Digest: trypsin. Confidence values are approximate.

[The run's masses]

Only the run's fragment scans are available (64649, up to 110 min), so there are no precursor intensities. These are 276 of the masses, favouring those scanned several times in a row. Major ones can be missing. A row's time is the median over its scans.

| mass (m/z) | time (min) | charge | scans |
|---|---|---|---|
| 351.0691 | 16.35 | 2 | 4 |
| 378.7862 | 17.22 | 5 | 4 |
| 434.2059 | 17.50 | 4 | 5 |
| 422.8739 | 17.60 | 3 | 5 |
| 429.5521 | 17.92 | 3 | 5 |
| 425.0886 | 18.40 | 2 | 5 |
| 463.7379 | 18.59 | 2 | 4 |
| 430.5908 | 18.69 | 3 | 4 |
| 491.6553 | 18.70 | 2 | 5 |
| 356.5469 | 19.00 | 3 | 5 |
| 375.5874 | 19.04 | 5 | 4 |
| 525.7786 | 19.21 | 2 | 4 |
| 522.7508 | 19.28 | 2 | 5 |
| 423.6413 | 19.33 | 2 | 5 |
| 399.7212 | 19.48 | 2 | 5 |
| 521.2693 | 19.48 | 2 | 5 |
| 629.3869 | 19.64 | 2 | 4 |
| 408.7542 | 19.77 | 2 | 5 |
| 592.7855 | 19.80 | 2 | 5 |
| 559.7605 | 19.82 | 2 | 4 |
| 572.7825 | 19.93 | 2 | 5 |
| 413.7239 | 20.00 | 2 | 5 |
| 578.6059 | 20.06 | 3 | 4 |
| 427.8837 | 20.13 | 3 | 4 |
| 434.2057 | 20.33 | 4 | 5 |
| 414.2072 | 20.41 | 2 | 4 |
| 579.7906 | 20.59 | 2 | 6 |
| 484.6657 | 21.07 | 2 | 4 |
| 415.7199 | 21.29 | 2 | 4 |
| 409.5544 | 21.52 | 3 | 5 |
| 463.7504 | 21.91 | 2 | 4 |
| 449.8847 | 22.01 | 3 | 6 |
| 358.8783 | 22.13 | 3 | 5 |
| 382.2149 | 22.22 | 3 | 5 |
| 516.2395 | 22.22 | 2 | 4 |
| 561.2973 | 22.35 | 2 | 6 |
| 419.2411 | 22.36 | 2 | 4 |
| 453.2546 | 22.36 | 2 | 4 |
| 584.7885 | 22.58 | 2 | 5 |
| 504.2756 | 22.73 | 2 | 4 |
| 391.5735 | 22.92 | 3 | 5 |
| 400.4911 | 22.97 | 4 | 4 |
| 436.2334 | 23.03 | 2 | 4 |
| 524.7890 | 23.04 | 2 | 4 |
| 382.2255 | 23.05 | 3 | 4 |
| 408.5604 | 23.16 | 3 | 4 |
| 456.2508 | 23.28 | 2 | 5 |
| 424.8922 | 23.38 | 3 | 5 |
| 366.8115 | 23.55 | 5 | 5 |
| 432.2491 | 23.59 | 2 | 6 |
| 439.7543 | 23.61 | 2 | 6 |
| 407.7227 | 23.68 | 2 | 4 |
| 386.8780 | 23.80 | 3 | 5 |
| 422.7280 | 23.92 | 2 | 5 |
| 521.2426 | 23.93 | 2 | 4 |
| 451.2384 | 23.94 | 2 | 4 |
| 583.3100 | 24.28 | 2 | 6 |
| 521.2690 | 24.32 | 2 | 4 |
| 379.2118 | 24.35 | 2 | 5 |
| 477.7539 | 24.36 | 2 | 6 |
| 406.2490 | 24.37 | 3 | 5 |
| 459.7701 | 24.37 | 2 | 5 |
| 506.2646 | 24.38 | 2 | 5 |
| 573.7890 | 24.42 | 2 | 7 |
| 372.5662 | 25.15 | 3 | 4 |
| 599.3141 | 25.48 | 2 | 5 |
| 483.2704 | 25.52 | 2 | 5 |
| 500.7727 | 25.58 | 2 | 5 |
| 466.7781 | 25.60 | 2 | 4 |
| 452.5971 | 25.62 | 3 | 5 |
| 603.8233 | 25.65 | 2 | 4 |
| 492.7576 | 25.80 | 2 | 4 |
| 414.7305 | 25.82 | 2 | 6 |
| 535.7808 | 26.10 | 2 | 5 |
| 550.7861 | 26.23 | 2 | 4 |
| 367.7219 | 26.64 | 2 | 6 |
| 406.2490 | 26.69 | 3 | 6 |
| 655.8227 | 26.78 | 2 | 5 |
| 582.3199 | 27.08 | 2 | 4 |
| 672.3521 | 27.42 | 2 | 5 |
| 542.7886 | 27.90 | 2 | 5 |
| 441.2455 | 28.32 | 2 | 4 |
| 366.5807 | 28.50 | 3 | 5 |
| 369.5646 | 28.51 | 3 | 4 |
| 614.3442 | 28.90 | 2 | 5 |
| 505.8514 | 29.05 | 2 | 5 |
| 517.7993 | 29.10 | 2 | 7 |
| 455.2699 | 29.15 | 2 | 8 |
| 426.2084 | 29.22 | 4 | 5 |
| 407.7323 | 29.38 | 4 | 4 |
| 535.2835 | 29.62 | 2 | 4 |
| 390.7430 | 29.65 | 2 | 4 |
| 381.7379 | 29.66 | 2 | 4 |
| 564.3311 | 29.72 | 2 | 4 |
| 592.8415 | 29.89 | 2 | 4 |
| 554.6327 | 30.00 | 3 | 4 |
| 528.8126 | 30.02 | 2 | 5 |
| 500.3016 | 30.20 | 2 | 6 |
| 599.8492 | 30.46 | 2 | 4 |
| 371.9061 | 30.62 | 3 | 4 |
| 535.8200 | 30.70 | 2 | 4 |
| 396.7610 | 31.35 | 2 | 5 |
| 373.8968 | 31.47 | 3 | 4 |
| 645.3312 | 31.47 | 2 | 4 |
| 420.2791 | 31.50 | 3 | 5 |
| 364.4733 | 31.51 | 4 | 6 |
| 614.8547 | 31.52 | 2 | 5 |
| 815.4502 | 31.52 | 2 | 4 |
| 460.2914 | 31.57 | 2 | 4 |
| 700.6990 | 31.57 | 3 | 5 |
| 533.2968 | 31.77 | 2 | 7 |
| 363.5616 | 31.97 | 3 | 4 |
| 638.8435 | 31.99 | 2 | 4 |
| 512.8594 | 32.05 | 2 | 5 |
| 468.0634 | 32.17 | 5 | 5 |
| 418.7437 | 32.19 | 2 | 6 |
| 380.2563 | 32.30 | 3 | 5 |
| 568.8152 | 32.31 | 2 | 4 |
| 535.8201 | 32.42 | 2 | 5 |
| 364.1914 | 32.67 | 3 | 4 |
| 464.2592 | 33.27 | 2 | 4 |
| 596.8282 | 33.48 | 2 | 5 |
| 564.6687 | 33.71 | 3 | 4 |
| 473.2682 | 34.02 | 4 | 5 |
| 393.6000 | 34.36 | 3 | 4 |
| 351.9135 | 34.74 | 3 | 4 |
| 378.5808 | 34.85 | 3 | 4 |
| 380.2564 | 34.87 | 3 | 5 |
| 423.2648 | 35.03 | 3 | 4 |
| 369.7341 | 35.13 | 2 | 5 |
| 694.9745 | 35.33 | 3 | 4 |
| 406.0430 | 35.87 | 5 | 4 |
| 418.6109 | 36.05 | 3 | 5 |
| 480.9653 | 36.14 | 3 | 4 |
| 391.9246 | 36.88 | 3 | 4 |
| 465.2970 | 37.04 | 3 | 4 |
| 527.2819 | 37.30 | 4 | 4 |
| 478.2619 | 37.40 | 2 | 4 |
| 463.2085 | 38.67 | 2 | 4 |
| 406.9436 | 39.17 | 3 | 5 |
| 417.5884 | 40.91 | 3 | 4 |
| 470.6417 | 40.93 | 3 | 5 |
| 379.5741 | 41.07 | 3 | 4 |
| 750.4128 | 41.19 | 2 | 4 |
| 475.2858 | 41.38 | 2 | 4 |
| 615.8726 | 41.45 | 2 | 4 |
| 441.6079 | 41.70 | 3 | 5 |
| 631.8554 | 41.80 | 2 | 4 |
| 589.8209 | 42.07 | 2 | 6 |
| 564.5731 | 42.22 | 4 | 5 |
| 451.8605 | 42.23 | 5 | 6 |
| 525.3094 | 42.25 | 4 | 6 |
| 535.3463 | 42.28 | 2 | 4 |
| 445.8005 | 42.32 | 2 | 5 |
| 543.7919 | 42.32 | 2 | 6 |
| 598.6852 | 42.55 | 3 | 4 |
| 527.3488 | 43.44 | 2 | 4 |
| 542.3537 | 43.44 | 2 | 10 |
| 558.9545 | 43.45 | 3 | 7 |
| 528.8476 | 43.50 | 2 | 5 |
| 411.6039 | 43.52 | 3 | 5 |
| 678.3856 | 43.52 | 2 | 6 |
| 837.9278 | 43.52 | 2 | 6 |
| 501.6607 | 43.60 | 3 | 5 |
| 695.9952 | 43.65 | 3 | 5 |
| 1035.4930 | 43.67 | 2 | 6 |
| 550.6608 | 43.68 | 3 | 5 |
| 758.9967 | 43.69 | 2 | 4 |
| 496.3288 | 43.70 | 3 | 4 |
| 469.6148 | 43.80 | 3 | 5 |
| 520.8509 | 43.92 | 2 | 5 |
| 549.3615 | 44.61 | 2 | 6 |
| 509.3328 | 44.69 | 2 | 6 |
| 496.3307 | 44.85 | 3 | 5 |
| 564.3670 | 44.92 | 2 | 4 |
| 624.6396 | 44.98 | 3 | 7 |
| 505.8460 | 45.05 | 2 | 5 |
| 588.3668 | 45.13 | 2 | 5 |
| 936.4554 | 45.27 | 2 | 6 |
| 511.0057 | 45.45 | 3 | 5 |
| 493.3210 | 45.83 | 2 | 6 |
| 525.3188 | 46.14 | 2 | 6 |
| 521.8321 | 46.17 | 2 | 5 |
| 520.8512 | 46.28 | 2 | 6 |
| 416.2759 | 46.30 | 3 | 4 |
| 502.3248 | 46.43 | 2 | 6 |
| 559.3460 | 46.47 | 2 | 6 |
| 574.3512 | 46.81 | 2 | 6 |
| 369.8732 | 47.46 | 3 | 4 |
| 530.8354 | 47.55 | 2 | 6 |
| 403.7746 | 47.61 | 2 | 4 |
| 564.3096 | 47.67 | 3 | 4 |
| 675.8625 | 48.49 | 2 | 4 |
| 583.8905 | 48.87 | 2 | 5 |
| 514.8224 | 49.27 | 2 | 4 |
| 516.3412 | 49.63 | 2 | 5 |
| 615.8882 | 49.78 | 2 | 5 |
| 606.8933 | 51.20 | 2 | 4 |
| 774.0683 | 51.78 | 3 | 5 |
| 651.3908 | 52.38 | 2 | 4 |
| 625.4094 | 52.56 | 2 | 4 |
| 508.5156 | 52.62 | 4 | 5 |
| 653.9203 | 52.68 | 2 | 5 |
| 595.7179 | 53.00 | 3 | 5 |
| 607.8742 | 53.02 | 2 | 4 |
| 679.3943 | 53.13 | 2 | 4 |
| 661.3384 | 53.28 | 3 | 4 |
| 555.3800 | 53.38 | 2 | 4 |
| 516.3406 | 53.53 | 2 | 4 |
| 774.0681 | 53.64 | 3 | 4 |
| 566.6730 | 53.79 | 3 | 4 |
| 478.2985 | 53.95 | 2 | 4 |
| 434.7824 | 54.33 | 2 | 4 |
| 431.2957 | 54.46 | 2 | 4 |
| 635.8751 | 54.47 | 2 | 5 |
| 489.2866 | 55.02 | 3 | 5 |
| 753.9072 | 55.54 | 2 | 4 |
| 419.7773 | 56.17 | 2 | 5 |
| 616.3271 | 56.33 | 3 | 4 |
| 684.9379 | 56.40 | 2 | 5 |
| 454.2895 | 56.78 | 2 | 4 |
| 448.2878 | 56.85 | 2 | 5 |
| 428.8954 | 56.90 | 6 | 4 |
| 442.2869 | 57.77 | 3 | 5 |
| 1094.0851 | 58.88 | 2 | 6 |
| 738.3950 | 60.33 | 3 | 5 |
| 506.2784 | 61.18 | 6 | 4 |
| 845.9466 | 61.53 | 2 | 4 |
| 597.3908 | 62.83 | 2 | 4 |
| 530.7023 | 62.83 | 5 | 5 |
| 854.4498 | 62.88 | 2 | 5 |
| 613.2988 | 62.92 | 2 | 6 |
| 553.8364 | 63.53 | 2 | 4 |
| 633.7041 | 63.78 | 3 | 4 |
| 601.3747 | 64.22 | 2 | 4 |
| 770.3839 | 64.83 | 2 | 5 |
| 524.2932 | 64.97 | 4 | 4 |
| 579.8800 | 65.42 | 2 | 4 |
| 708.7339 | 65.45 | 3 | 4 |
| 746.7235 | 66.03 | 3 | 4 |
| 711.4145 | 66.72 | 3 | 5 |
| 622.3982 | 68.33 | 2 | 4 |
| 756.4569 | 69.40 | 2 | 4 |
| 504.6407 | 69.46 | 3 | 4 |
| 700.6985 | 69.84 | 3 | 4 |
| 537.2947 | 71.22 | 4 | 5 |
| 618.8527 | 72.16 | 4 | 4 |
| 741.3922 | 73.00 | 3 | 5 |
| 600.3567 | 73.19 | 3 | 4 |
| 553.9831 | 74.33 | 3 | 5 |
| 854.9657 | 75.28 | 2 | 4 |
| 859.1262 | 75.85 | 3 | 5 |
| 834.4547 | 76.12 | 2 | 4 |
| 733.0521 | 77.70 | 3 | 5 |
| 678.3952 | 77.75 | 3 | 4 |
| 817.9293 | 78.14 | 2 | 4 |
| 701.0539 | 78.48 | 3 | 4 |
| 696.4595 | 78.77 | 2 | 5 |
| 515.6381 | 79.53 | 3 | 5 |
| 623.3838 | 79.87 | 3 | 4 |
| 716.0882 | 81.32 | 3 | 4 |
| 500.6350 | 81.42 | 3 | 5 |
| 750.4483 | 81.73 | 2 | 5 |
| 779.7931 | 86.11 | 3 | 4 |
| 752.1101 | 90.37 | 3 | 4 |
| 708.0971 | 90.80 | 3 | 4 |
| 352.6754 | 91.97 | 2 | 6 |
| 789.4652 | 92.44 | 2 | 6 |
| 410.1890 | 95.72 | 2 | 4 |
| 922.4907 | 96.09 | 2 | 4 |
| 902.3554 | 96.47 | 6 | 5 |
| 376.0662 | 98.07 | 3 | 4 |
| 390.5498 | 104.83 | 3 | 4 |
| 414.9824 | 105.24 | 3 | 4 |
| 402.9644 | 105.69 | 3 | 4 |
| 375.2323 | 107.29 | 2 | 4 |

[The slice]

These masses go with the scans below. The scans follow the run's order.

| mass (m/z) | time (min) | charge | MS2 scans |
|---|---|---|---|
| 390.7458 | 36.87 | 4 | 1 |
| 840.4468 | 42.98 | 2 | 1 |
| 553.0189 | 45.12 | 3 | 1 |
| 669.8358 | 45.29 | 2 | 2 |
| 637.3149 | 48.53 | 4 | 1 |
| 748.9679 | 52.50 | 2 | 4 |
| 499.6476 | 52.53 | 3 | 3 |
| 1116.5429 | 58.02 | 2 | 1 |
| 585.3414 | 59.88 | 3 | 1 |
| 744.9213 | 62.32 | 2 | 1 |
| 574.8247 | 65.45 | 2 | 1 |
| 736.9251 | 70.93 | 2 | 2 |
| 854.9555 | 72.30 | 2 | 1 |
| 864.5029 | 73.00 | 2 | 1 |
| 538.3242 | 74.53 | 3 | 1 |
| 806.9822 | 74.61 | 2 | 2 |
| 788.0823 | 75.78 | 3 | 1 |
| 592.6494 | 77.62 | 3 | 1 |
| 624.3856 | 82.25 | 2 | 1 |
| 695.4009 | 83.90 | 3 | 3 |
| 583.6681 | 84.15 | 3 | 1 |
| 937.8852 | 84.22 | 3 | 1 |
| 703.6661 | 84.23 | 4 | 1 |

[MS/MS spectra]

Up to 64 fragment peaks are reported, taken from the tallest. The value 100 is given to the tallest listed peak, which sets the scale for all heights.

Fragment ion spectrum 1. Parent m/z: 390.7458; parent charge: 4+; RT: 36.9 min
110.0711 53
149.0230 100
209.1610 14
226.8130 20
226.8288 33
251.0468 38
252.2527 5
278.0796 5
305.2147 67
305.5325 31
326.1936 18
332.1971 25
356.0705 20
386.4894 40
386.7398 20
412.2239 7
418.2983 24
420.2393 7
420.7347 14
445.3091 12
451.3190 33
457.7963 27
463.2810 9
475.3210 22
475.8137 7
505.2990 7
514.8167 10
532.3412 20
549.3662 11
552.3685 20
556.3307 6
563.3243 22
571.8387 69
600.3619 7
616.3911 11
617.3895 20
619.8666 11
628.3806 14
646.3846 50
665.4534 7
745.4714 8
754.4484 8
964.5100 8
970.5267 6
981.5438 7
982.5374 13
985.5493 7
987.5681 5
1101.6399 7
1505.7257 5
What it could be:
  [TMTpro]-LGGNHGIK[TMTpro]R 75%
Marked peaks:
* 110.0711 = Imm-H
* 305.2147 = whole tag
* 305.5325 = y5+++
* 386.4894 = prec-NH3++++
* 386.7398 = prec-NH3++++ M+1
* 412.2239 = b6-NH3++
* 418.2983 = b1
* 420.7347 = b6++
* 457.7963 = y5++
* 475.3210 = b2
* 514.8167 = y6++
* 532.3412 = b3
* 563.3243 = y8-NH3++
* 571.8387 = y8++
* 646.3846 = b4

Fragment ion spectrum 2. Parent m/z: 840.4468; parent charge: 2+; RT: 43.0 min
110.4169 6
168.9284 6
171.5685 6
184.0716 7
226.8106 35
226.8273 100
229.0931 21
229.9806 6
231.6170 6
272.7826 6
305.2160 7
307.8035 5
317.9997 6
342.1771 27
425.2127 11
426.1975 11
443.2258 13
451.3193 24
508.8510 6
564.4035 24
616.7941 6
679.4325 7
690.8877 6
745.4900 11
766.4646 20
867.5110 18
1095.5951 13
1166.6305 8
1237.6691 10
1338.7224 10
What it could be:
  NNLTAANNTSDLK[TMTpro] 99%
Marked peaks:
* 229.0931 = b2
* 305.2160 = whole tag
* 342.1771 = b3
* 425.2127 = b4-H2O
* 426.1975 = b4-NH3
* 443.2258 = b4
* 451.3193 = y1
* 564.4035 = y2
* 679.4325 = y3
* 766.4646 = y4
* 867.5110 = y5
* 1095.5951 = y7
* 1166.6305 = y8
* 1237.6691 = y9
* 1338.7224 = y10

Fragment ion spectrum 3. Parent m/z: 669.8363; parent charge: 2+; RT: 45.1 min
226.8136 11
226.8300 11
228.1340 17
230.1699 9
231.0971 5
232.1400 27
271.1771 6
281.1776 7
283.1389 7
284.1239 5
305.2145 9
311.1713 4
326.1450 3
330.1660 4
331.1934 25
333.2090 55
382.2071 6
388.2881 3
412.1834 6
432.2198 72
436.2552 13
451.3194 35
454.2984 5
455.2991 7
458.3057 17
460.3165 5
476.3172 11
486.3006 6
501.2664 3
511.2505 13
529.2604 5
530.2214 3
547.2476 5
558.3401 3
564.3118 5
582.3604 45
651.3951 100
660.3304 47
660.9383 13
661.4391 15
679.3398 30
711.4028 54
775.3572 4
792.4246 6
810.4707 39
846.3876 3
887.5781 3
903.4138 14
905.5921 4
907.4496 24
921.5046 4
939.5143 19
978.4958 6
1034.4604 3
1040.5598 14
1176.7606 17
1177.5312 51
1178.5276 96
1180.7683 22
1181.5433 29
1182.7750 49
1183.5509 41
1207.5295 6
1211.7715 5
What it could be:
  [TMTpro]-MGADIDAEGR 99%
Marked peaks:
* 232.1400 = y2
* 305.2145 = whole tag
* 432.2198 = y4
* 436.2552 = b1
* 530.2214 = y5-NH3
* 547.2476 = y5
* 564.3118 = b3
* 660.3304 = y6
* 679.3398 = b4
* 775.3572 = y7
* 792.4246 = b5
* 846.3876 = y8
* 903.4138 = y9
* 907.4496 = b6
* 978.4958 = b7

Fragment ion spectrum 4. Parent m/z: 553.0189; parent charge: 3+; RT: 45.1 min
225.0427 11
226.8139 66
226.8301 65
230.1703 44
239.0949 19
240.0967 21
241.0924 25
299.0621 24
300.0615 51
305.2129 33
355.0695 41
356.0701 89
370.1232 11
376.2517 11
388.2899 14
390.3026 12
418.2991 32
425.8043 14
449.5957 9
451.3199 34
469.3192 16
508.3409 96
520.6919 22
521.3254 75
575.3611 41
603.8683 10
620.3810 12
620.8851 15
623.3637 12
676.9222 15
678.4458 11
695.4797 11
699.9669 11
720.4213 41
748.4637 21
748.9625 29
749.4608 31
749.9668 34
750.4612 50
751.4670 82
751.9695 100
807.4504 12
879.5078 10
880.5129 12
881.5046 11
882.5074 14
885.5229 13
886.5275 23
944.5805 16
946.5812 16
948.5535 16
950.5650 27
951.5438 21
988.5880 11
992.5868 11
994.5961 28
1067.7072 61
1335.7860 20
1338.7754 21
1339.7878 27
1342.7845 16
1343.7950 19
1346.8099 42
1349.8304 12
What it could be:
  [TMTpro]-IK[TMTpro]SPN[Deamidated]GK[TMTpro] 99%
Marked peaks:
* 305.2129 = whole tag
* 390.3026 = a1
* 418.2991 = b1
* 425.8043 = b2++
* 451.3199 = y1
* 469.3192 = b3++
* 508.3409 = y2
* 575.3611 = b5++
* 603.8683 = b6++
* 620.3810 = y6++
* 620.8851 = y6++ M+1
* 623.3637 = y3
* 720.4213 = y4
* 807.4504 = y5

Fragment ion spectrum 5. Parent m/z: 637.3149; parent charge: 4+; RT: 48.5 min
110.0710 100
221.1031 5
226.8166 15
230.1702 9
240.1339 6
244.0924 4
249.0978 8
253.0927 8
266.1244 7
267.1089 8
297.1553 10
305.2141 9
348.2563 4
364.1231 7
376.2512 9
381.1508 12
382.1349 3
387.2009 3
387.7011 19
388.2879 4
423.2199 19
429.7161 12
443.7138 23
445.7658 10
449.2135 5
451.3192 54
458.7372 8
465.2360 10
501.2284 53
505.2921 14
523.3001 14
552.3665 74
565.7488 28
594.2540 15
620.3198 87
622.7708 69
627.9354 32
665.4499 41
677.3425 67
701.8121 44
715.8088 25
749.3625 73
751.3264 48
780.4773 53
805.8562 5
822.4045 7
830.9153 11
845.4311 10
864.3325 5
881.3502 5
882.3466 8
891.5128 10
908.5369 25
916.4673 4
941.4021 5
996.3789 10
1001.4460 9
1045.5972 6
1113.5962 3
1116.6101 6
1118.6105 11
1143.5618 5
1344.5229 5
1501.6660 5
What it could be:
  [TMTpro]-AEDEHDEGGWAHQDLTK[TMTpro] 99%
Marked peaks:
* 110.0710 = Imm-H
* 244.0924 = internal QD
* 249.0978 = internal EH-H2O
* 253.0927 = internal HD
* 266.1244 = internal HQ
* 267.1089 = internal EH
* 305.2141 = whole tag
* 348.2563 = a1
* 364.1231 = internal DEH-H2O
* 376.2512 = b1
* 381.1508 = internal HQD
* 382.1349 = internal DEH
* 443.7138 = b5++
* 445.7658 = y5-H2O++
* 451.3192 = y1
* 501.2284 = b6++
* 505.2921 = b2
* 523.3001 = y6++
* 552.3665 = y2
* 565.7488 = b7++
* 594.2540 = b8++
* 620.3198 = b3
* 622.7708 = b9++
* 627.9354 = b14+++
* 665.4499 = y3
* 715.8088 = b10++
* 749.3625 = b4
* 751.3264 = b11++
* 780.4773 = y4
* 822.4045 = y12-NH3++
* 830.9153 = y12++
* 891.5128 = y5-NH3
* 908.5369 = y5
* 941.4021 = b14++
* 1001.4460 = b6
* 1045.5972 = y6

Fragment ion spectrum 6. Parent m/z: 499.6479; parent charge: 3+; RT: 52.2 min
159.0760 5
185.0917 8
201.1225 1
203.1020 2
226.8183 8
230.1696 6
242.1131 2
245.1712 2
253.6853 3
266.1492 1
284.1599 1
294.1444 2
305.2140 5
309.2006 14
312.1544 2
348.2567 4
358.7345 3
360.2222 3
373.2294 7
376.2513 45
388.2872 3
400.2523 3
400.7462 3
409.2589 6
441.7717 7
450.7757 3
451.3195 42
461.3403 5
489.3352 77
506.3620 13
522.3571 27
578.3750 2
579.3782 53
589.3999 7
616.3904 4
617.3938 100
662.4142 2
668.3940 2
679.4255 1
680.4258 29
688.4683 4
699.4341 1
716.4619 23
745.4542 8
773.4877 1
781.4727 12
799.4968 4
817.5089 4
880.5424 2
What it could be:
  [TMTpro]-AIQVTTGAK[TMTpro] 99%
Marked peaks:
* 159.0760 = internal TG
* 185.0917 = internal TT-H2O
* 201.1225 = internal VT
* 203.1020 = internal TT
* 305.2140 = whole tag
* 348.2567 = a1
* 376.2513 = b1
* 451.3195 = y1
* 461.3403 = a2
* 489.3352 = b2
* 522.3571 = y2
* 579.3782 = y3
* 589.3999 = a3
* 617.3938 = b3
* 662.4142 = y4-H2O
* 680.4258 = y4
* 688.4683 = a4
* 699.4341 = b4-NH3
* 716.4619 = b4
* 781.4727 = y5
* 799.4968 = b5-H2O
* 817.5089 = b5
* 880.5424 = y6

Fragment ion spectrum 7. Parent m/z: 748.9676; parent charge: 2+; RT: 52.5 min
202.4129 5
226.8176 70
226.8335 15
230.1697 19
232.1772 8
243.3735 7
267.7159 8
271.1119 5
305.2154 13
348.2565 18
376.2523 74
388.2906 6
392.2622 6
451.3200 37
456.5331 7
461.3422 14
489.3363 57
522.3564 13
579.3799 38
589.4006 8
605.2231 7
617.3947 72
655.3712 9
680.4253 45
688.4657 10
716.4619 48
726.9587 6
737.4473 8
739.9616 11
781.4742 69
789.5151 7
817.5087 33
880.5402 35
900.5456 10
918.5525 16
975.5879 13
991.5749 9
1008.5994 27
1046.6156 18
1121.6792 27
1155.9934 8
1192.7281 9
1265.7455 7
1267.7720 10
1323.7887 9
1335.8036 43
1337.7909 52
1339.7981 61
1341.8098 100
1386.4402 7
The same neutral mass as scan 6, in a different charge state and at about the same time. Shared peaks include scan 6's b4, b5, y1, y2, y3, y4, y5 and y6.
What it could be:
  [TMTpro]-AIQVTTGAK[TMTpro] 99%
Marked peaks:
* 305.2154 = whole tag
* 348.2565 = a1
* 376.2523 = b1
* 451.3200 = y1
* 461.3422 = a2
* 489.3363 = b2
* 522.3564 = y2
* 579.3799 = y3
* 589.4006 = a3
* 617.3947 = b3
* 680.4253 = y4
* 688.4657 = a4
* 716.4619 = b4
* 739.9616 = prec-H2O++
* 781.4742 = y5
* 789.5151 = a5
* 817.5087 = b5
* 880.5402 = y6
* 900.5456 = b6-H2O
* 918.5525 = b6
* 975.5879 = b7
* 991.5749 = y7-NH3
* 1008.5994 = y7
* 1046.6156 = b8
* 1121.6792 = y8

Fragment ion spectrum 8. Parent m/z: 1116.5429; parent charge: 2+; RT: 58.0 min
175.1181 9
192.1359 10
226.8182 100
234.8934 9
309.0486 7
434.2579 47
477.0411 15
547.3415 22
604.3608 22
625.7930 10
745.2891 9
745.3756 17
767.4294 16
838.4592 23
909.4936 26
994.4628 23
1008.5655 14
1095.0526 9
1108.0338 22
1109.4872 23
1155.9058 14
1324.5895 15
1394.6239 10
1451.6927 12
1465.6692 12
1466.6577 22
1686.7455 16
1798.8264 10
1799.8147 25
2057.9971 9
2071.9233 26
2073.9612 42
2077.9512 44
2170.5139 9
What it could be:
  [TMTpro]-ELGYAAVDDETTQQTMR 99%
Marked peaks:
* 175.1181 = y1
* 434.2579 = b1
* 547.3415 = b2
* 604.3608 = b3
* 767.4294 = b4
* 838.4592 = b5
* 909.4936 = b6
* 994.4628 = y8
* 1008.5655 = b7
* 1108.0338 = prec-NH3++
* 1109.4872 = y9
* 1394.6239 = y12
* 1465.6692 = y13
* 1798.8264 = y16
* 2057.9971 = b16

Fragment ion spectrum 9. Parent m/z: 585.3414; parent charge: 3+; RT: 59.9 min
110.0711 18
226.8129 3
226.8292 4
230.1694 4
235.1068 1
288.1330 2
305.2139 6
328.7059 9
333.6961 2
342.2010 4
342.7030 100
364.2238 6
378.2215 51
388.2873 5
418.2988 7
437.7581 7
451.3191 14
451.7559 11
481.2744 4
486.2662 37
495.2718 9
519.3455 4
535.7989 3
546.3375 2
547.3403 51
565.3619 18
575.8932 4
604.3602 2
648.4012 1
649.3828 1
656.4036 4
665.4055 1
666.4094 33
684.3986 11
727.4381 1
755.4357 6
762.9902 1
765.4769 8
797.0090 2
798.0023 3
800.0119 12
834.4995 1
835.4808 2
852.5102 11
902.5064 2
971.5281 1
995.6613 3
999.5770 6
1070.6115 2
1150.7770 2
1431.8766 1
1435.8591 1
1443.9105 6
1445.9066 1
What it could be:
  [TMTpro]-LEHAFSVTNK[TMTpro] 99%
Marked peaks:
* 110.0711 = Imm-H
* 235.1068 = internal FS
* 305.2139 = whole tag
* 333.6961 = b3-H2O++
* 342.7030 = b3++
* 378.2215 = b4++
* 418.2988 = b1
* 451.3191 = y1
* 451.7559 = b5++
* 486.2662 = b6-H2O++
* 495.2718 = b6++
* 519.3455 = a2
* 535.7989 = b7-H2O++
* 547.3403 = b2
* 565.3619 = y2
* 648.4012 = y3-H2O
* 649.3828 = y3-NH3
* 656.4036 = a3
* 666.4094 = y3
* 684.3986 = b3
* 727.4381 = a4
* 755.4357 = b4
* 765.4769 = y4
* 834.4995 = y5-H2O
* 835.4808 = y5-NH3
* 852.5102 = y5
* 902.5064 = b5
* 971.5281 = b6-H2O
* 999.5770 = y6
* 1070.6115 = y7

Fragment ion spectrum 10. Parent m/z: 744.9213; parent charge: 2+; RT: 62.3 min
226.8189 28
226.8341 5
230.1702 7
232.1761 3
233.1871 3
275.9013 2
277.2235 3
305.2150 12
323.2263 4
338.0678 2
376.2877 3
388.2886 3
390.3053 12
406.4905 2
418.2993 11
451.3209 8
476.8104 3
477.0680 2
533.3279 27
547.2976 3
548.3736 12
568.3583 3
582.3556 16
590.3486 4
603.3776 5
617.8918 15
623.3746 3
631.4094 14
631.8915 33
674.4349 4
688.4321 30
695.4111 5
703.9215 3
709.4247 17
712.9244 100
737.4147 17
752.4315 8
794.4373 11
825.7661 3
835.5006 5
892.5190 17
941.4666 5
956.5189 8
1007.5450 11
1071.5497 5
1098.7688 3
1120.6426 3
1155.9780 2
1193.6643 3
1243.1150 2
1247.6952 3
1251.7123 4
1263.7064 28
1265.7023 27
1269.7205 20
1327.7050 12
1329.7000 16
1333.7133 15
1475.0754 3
What it could be:
  [TMTpro]-IDGFGPM[Oxidation]K[TMTpro] 95%
Marked peaks:
* 305.2150 = whole tag
* 390.3053 = a1
* 418.2993 = b1
* 451.3209 = y1
* 533.3279 = b2
* 590.3486 = b3
* 631.4094 = y3-CH4SO
* 688.4321 = y4-CH4SO
* 695.4111 = y3
* 709.4247 = a4
* 712.9244 = prec-CH4SO++
* 737.4147 = b4
* 752.4315 = y4
* 794.4373 = b5
* 835.5006 = y5-CH4SO
* 892.5190 = y6-CH4SO
* 956.5189 = y6
* 1007.5450 = y7-CH4SO
* 1071.5497 = y7

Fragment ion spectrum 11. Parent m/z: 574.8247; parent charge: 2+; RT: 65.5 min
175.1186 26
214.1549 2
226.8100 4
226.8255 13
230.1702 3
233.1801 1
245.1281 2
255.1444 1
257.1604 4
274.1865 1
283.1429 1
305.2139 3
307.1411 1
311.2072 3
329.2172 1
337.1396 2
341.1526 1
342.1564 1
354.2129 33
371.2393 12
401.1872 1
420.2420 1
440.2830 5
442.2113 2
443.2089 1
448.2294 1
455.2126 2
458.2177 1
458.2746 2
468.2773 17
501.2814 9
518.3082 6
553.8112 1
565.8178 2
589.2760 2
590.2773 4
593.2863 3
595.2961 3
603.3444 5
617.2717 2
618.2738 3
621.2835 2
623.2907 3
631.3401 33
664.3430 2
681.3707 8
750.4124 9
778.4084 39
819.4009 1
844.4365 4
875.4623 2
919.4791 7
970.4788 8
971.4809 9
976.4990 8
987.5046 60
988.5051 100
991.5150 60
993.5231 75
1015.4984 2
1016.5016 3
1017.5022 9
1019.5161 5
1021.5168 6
What it could be: none found

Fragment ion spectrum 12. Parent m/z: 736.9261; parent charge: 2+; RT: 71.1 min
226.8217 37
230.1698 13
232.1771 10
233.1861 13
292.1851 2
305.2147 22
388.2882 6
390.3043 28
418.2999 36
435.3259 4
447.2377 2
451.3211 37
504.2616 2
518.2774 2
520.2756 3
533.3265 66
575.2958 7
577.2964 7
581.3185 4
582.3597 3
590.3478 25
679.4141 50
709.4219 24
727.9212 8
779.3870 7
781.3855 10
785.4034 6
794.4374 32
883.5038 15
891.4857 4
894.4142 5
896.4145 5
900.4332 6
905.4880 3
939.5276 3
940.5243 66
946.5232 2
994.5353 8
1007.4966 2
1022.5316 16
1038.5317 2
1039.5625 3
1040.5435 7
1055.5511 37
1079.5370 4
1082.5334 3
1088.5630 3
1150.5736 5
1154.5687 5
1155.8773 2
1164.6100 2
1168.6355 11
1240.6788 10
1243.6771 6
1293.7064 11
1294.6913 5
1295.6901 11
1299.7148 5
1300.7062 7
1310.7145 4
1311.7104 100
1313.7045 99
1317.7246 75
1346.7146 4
Relative to scan 10, this peptide measures about 15.99 Da lighter. Shared peaks include scan 10's b1, b2, b3, b5 and y1. Moved by the same mass: scan 10's y3 to 679.4141, y6 to 940.5243, y7 to 1055.5511.
What it could be:
  [TMTpro]-IDGFGPMK[TMTpro] 99%
Marked peaks:
* 305.2147 = whole tag
* 390.3043 = a1
* 418.2999 = b1
* 451.3211 = y1
* 533.3265 = b2
* 582.3597 = y2
* 590.3478 = b3
* 679.4141 = y3
* 727.9212 = prec-H2O++
* 794.4374 = b5
* 883.5038 = y5
* 891.4857 = b6
* 940.5243 = y6
* 994.5353 = a7
* 1022.5316 = b7
* 1038.5317 = y7-NH3
* 1055.5511 = y7

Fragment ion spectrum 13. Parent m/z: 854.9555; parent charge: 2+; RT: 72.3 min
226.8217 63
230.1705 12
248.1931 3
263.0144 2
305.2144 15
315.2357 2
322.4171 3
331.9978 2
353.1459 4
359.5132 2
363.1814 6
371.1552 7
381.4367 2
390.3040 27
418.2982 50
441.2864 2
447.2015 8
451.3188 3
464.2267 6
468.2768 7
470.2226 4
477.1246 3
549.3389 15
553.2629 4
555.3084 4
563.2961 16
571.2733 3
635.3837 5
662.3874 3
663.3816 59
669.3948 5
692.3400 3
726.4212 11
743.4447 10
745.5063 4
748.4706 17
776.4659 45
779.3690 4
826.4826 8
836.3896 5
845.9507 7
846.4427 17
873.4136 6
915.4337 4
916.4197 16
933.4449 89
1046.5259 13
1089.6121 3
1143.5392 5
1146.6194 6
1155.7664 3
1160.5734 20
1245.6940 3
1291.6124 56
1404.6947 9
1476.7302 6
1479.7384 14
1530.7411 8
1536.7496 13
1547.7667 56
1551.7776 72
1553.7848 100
What it could be:
  [TMTpro]-IMNIPGSEVTGMR 99%
Marked peaks:
* 305.2144 = whole tag
* 363.1814 = y3
* 371.1552 = internal PGSE
* 390.3040 = a1
* 418.2982 = b1
* 447.2015 = y4-NH3
* 464.2267 = y4
* 470.2226 = internal PGSEV
* 549.3389 = b2
* 563.2961 = y5
* 571.2733 = internal PGSEVT
* 635.3837 = a3
* 663.3816 = b3
* 692.3400 = y6
* 748.4706 = a4
* 776.4659 = b4
* 779.3690 = y7
* 836.3896 = y8
* 845.9507 = prec-H2O++
* 846.4427 = prec-NH3++
* 915.4337 = y9-H2O
* 916.4197 = y9-NH3
* 933.4449 = y9
* 1046.5259 = y10
* 1143.5392 = y11-NH3
* 1146.6194 = b8
* 1160.5734 = y11
* 1245.6940 = b9
* 1291.6124 = y12

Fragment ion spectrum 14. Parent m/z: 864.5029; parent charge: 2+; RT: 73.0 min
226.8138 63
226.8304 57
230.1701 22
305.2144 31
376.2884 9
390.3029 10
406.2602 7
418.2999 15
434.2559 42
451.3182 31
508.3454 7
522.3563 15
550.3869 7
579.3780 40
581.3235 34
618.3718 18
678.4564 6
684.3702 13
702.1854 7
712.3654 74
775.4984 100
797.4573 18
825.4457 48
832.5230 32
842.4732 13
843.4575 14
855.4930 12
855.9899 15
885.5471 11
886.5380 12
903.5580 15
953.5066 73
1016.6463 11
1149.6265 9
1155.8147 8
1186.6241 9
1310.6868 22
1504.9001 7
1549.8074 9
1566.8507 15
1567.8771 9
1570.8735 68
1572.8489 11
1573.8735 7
What it could be:
  [TMTpro]-EFMIQPVGAK[TMTpro] 99%
Marked peaks:
* 305.2144 = whole tag
* 406.2602 = a1
* 434.2559 = b1
* 451.3182 = y1
* 522.3563 = y2
* 579.3780 = y3
* 581.3235 = b2
* 684.3702 = a3
* 712.3654 = b3
* 775.4984 = y5
* 797.4573 = a4
* 825.4457 = b4
* 855.4930 = prec-H2O++
* 855.9899 = prec-NH3++
* 886.5380 = y6-NH3
* 903.5580 = y6
* 953.5066 = b5
* 1016.6463 = y7
* 1149.6265 = b7

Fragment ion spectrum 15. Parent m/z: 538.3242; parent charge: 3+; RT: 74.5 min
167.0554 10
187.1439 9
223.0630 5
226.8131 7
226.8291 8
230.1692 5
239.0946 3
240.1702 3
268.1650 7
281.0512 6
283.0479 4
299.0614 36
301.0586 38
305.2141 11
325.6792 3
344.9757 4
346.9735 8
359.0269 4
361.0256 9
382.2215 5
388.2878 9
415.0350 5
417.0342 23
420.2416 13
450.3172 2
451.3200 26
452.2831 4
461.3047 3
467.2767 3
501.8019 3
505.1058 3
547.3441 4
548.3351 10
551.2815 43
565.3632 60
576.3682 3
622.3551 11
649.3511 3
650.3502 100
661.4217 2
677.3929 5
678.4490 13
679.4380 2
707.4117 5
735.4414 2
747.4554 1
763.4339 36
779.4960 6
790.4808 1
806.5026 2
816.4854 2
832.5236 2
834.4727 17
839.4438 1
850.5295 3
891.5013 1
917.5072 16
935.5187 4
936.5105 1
What it could be:
  [TMTpro]-DMVLATLNK[TMTpro] 99%
Marked peaks:
* 305.2141 = whole tag
* 420.2416 = b1
* 451.3200 = y1
* 548.3351 = y2-NH3
* 551.2815 = b2
* 565.3632 = y2
* 622.3551 = a3
* 650.3502 = b3
* 661.4217 = y3-NH3
* 678.4490 = y3
* 735.4414 = a4
* 763.4339 = b4
* 779.4960 = y4
* 832.5236 = y5-H2O
* 834.4727 = b5
* 850.5295 = y5
* 917.5072 = b6-H2O
* 935.5187 = b6

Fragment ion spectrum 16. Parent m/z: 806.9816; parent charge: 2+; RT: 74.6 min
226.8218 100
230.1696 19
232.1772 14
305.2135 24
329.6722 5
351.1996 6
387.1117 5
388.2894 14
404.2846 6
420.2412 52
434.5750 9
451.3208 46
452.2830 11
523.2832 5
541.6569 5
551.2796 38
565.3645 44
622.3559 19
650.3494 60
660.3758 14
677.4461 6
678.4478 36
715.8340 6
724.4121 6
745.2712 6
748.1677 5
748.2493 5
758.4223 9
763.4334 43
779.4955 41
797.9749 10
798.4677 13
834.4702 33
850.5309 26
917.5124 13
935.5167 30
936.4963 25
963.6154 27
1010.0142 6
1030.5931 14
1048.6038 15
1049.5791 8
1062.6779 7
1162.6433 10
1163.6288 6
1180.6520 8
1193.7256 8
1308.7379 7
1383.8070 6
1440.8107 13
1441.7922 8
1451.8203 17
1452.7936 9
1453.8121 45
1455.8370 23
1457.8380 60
Same neutral mass as scan 15, at another charge and at about the same time. Recurring here: scan 15's b4, b5, b6, y1, y2, y3, y4 and y5.
What it could be:
  [TMTpro]-DMVLATLNK[TMTpro] 99%
Marked peaks:
* 305.2135 = whole tag
* 420.2412 = b1
* 451.3208 = y1
* 523.2832 = a2
* 551.2796 = b2
* 565.3645 = y2
* 622.3559 = a3
* 650.3494 = b3
* 678.4478 = y3
* 763.4334 = b4
* 779.4955 = y4
* 797.9749 = prec-H2O++
* 798.4677 = prec-NH3++
* 834.4702 = b5
* 850.5309 = y5
* 917.5124 = b6-H2O
* 935.5167 = b6
* 963.6154 = y6
* 1030.5931 = b7-H2O
* 1048.6038 = b7
* 1062.6779 = y7
* 1162.6433 = b8
* 1193.7256 = y8

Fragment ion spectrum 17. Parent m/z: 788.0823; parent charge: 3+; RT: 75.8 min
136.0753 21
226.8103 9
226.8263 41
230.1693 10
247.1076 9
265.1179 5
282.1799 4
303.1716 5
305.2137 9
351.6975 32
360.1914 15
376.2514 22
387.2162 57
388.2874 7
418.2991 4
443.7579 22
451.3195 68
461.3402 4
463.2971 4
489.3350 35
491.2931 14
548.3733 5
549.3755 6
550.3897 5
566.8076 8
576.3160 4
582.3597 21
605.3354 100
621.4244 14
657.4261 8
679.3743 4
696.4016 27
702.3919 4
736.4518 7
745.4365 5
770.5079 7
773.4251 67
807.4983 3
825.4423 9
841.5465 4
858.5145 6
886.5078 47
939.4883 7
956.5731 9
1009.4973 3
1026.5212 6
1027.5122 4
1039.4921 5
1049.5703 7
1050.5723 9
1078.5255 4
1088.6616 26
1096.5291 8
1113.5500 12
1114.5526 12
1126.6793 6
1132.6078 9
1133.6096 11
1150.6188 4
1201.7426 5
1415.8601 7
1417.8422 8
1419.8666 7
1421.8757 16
What it could be:
  [TMTpro]-WNPALYTVSSNENMK[TMTpro] 99%
Marked peaks:
* 136.0753 = Imm-Y
* 247.1076 = internal YT-H2O
* 265.1179 = internal YT
* 282.1799 = internal PAL
* 305.2137 = whole tag
* 451.3195 = y1
* 463.2971 = a1
* 491.2931 = b1
* 582.3597 = y2
* 605.3354 = b2
* 679.3743 = y3-NH3
* 696.4016 = y3
* 702.3919 = b3
* 773.4251 = b4
* 825.4423 = y4
* 858.5145 = a5
* 886.5078 = b5
* 939.4883 = y5
* 1009.4973 = y6-NH3
* 1026.5212 = y6
* 1049.5703 = b6
* 1096.5291 = y7-NH3
* 1113.5500 = y7
* 1114.5526 = y7 M+1
* 1132.6078 = b7-H2O
* 1133.6096 = b7-H2O M+1
* 1150.6188 = b7
Probably mixed in: [TMTpro]-ALPAIADAVK[TMTpro], 2+, precursor 789.00. Ions: b2 489.3350, y2 550.3897, y3 621.4244, b4 657.4261, y4 736.4518, b5 770.5079, b6 841.5465, b7 956.5731, y8 1088.6616, b9 1126.6793, y9 1201.7426

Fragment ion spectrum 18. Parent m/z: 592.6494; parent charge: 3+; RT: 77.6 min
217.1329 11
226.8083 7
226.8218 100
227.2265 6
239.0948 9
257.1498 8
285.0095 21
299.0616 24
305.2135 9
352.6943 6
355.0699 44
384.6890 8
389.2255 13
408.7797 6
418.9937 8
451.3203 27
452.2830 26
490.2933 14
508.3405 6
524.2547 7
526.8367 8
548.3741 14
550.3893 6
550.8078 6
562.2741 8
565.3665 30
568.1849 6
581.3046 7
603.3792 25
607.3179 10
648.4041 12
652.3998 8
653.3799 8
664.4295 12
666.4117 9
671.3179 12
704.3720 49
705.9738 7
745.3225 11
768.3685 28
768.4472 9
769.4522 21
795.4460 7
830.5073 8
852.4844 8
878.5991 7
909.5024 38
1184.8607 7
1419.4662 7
What it could be:
  [TMTpro]-FLTEGGVPFTM[Oxidation]TR 99%
Marked peaks:
* 305.2135 = whole tag
* 384.6890 = y6++
* 452.2830 = b1
* 524.2547 = y4
* 565.3665 = b2
* 607.3179 = y5-CH4SO
* 648.4041 = b3-H2O
* 666.4117 = b3
* 671.3179 = y5
* 704.3720 = y6-CH4SO
* 768.3685 = y6
* 795.4460 = b4
* 852.4844 = b5
* 909.5024 = b6

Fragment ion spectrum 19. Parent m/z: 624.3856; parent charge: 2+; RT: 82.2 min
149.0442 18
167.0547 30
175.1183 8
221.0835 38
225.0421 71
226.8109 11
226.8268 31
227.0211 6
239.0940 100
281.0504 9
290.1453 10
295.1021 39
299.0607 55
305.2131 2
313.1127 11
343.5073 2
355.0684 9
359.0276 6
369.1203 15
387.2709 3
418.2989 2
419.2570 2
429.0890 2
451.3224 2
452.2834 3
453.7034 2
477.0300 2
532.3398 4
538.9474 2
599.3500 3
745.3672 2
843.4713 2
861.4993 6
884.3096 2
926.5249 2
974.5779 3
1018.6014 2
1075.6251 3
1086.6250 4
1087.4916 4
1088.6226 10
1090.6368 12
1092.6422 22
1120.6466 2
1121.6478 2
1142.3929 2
What it could be:
  [TMTpro]-LGGEVTLVR 55%
Marked peaks:
* 175.1183 = y1
* 305.2131 = whole tag
* 387.2709 = y3
* 418.2989 = b1
* 532.3398 = b3
* 861.4993 = b6
* 974.5779 = b7

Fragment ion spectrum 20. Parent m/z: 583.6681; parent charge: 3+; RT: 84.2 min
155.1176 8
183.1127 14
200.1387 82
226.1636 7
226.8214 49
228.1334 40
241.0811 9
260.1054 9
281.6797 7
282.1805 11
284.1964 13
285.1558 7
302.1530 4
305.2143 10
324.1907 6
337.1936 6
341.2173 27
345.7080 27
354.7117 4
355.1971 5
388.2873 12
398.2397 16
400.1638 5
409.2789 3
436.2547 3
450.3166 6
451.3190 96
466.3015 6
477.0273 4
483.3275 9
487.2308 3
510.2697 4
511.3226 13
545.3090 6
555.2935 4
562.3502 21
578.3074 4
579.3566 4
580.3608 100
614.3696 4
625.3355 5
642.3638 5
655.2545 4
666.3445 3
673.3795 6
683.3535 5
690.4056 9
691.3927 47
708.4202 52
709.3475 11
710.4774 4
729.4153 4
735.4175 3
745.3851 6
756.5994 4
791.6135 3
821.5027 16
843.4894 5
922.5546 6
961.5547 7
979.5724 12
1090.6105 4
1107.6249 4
What it could be:
  NLLGLMQGTLQEK[TMTpro] 99%
Marked peaks:
* 200.1387 = a2
* 226.1636 = y1++
* 228.1334 = b2
* 260.1054 = internal MQ
* 281.6797 = y2-H2O++
* 284.1964 = internal LLG
* 302.1530 = internal GLM
* 305.2143 = whole tag
* 324.1907 = b3-NH3
* 341.2173 = b3
* 345.7080 = y3-H2O++
* 354.7117 = y3++
* 398.2397 = b4
* 451.3190 = y1
* 483.3275 = a5
* 511.3226 = b5
* 545.3090 = y7-H2O++
* 562.3502 = y2-H2O
* 580.3608 = y2
* 614.3696 = a6
* 625.3355 = b6-NH3
* 642.3638 = b6
* 690.4056 = y3-H2O
* 691.3927 = y3-NH3
* 708.4202 = y3
* 821.5027 = y4
* 922.5546 = y5
* 961.5547 = y6-H2O
* 979.5724 = y6
* 1090.6105 = y7-NH3
* 1107.6249 = y7

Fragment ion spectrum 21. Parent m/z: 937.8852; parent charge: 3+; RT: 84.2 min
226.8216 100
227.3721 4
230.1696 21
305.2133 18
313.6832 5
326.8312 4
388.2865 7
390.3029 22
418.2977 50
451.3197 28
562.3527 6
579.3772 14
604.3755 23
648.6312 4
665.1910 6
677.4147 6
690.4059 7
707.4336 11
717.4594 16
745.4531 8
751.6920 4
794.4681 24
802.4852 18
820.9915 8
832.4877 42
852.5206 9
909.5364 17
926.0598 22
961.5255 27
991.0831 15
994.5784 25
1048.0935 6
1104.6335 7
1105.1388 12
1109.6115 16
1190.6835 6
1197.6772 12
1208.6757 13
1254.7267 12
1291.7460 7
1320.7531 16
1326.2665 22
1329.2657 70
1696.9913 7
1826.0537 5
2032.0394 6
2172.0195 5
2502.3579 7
What it could be:
  [TMTpro]-LWLDEPLK[TMTpro]VDSLSQQK[TMTpro] 99%
Marked peaks:
* 305.2133 = whole tag
* 390.3029 = a1
* 418.2977 = b1
* 451.3197 = y1
* 562.3527 = y2-NH3
* 579.3772 = y2
* 604.3755 = b2
* 690.4059 = y3-NH3
* 707.4336 = y3
* 717.4594 = b3
* 794.4681 = y4
* 802.4852 = b8++
* 820.9915 = y9++
* 832.4877 = b4
* 909.5364 = b10++
* 926.0598 = y11++
* 961.5255 = b5
* 994.5784 = y6
* 1048.0935 = y13++
* 1104.6335 = y14++
* 1105.1388 = y14++ M+1
* 1109.6115 = y7
* 1197.6772 = y15++
* 1208.6757 = y8

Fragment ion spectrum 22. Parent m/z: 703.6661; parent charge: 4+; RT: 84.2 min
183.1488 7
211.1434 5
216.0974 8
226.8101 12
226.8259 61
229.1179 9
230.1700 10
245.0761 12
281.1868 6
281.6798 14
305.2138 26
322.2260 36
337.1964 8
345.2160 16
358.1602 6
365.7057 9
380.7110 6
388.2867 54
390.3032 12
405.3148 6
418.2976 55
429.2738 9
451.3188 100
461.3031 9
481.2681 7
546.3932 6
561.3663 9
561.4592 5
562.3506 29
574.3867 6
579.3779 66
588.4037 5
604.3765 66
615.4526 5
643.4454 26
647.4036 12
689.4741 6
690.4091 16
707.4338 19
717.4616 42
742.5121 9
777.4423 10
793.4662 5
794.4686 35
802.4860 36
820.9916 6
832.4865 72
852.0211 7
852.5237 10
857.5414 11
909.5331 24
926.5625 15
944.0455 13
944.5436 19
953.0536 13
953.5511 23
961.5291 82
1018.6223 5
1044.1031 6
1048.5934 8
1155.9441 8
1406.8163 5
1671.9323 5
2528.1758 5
The same neutral mass as scan 21, in a different charge state and at about the same time. Recurring here: that scan's b5, b8++, b10++, y1, y2, y3, y4 and y9++.
What it could be:
  [TMTpro]-LWLDEPLK[TMTpro]VDSLSQQK[TMTpro] 99%
Marked peaks:
* 183.1488 = internal PL-CO
* 211.1434 = internal PL
* 216.0974 = internal SQ
* 229.1179 = internal LD
* 245.0761 = internal DE
* 281.6798 = y2-NH3++
* 305.2138 = whole tag
* 358.1602 = internal LDE
* 390.3032 = a1
* 418.2976 = b1
* 451.3188 = y1
* 546.3932 = internal LK[TMTpro]
* 561.3663 = y2-H2O
* 562.3506 = y2-NH3
* 579.3779 = y2
* 604.3765 = b2
* 643.4454 = internal PLK[TMTpro]
* 647.4036 = internal K[TMTpro]VD
* 690.4091 = y3-NH3
* 707.4338 = y3
* 717.4616 = b3
* 742.5121 = internal PLK[TMTpro]V
* 777.4423 = y4-NH3
* 794.4686 = y4
* 802.4860 = b8++
* 820.9916 = y9++
* 832.4865 = b4
* 852.0211 = b9++
* 852.5237 = b9++ M+1
* 857.5414 = internal PLK[TMTpro]VD
* 909.5331 = b10++
* 944.0455 = b11-H2O++
* 944.5436 = b11-NH3++
* 953.0536 = b11++
* 953.5511 = b11++ M+1
* 961.5291 = b5
* 1044.1031 = b13-H2O++

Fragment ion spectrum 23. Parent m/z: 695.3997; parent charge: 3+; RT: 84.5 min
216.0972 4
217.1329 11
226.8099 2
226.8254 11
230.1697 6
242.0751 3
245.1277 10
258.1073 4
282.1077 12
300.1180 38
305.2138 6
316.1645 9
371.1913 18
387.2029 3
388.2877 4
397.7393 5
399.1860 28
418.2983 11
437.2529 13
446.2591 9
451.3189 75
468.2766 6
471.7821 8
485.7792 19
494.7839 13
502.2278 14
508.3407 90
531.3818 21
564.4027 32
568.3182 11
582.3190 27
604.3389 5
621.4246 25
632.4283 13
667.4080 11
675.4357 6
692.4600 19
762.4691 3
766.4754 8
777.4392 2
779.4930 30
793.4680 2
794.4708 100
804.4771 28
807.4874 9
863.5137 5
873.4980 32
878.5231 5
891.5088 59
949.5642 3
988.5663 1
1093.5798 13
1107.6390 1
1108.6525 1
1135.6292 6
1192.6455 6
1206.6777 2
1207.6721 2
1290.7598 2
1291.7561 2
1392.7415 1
What it could be:
  [TMTpro]-LLTGDSPFAAN[Deamidated]ALGK[TMTpro] 99%
Marked peaks:
* 217.1329 = internal PF-CO
* 245.1277 = internal PF
* 258.1073 = internal AAN[Deamidated]
* 282.1077 = internal DSP-H2O
* 300.1180 = internal DSP
* 305.2138 = whole tag
* 316.1645 = internal PFA
* 371.1913 = internal AN[Deamidated]AL
* 387.2029 = internal PFAA
* 418.2983 = b1
* 451.3189 = y1
* 502.2278 = internal PFAAN[Deamidated]
* 508.3407 = y2
* 531.3818 = b2
* 621.4246 = y3
* 632.4283 = b3
* 675.4357 = y4-NH3
* 692.4600 = y4
* 804.4771 = b5
* 807.4874 = y5
* 863.5137 = a6
* 873.4980 = b6-H2O
* 878.5231 = y6
* 891.5088 = b6
* 949.5642 = y7
* 988.5663 = b7
* 1107.6390 = a8
* 1135.6292 = b8
* 1206.6777 = b9
* 1207.6721 = b9 M+1
* 1392.7415 = b11

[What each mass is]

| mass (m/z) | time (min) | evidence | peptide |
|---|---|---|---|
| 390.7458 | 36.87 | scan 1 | [TMTpro]-LGGNHGIK[TMTpro]R (uncertain) |
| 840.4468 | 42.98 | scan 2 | NNLTAANNTSDLK[TMTpro] |
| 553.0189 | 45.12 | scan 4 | [TMTpro]-IK[TMTpro]SPN[Deamidated]GK[TMTpro] |
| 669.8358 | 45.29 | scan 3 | [TMTpro]-MGADIDAEGR |
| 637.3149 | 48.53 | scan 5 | [TMTpro]-AEDEHDEGGWAHQDLTK[TMTpro] |
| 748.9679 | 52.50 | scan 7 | [TMTpro]-AIQVTTGAK[TMTpro] |
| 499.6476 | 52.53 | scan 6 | [TMTpro]-AIQVTTGAK[TMTpro] |
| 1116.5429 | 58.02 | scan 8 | [TMTpro]-ELGYAAVDDETTQQTMR |
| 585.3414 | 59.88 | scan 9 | [TMTpro]-LEHAFSVTNK[TMTpro] |
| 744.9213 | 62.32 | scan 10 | [TMTpro]-IDGFGPM[Oxidation]K[TMTpro] |
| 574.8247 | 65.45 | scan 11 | unlabelled |
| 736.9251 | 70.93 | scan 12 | [TMTpro]-IDGFGPMK[TMTpro] |
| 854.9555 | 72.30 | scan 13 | [TMTpro]-IMNIPGSEVTGMR |
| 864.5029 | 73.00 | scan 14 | [TMTpro]-EFMIQPVGAK[TMTpro] |
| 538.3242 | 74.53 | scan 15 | [TMTpro]-DMVLATLNK[TMTpro] |
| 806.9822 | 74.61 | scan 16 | [TMTpro]-DMVLATLNK[TMTpro] |
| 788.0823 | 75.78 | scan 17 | [TMTpro]-WNPALYTVSSNENMK[TMTpro] |
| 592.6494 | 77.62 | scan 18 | [TMTpro]-FLTEGGVPFTM[Oxidation]TR |
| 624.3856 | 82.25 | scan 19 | [TMTpro]-LGGEVTLVR (uncertain) |
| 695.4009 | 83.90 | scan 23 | [TMTpro]-LLTGDSPFAAN[Deamidated]ALGK[TMTpro] |
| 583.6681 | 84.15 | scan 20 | NLLGLMQGTLQEK[TMTpro] |
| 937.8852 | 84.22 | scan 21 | [TMTpro]-LWLDEPLK[TMTpro]VDSLSQQK[TMTpro] |
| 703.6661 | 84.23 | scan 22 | [TMTpro]-LWLDEPLK[TMTpro]VDSLSQQK[TMTpro] |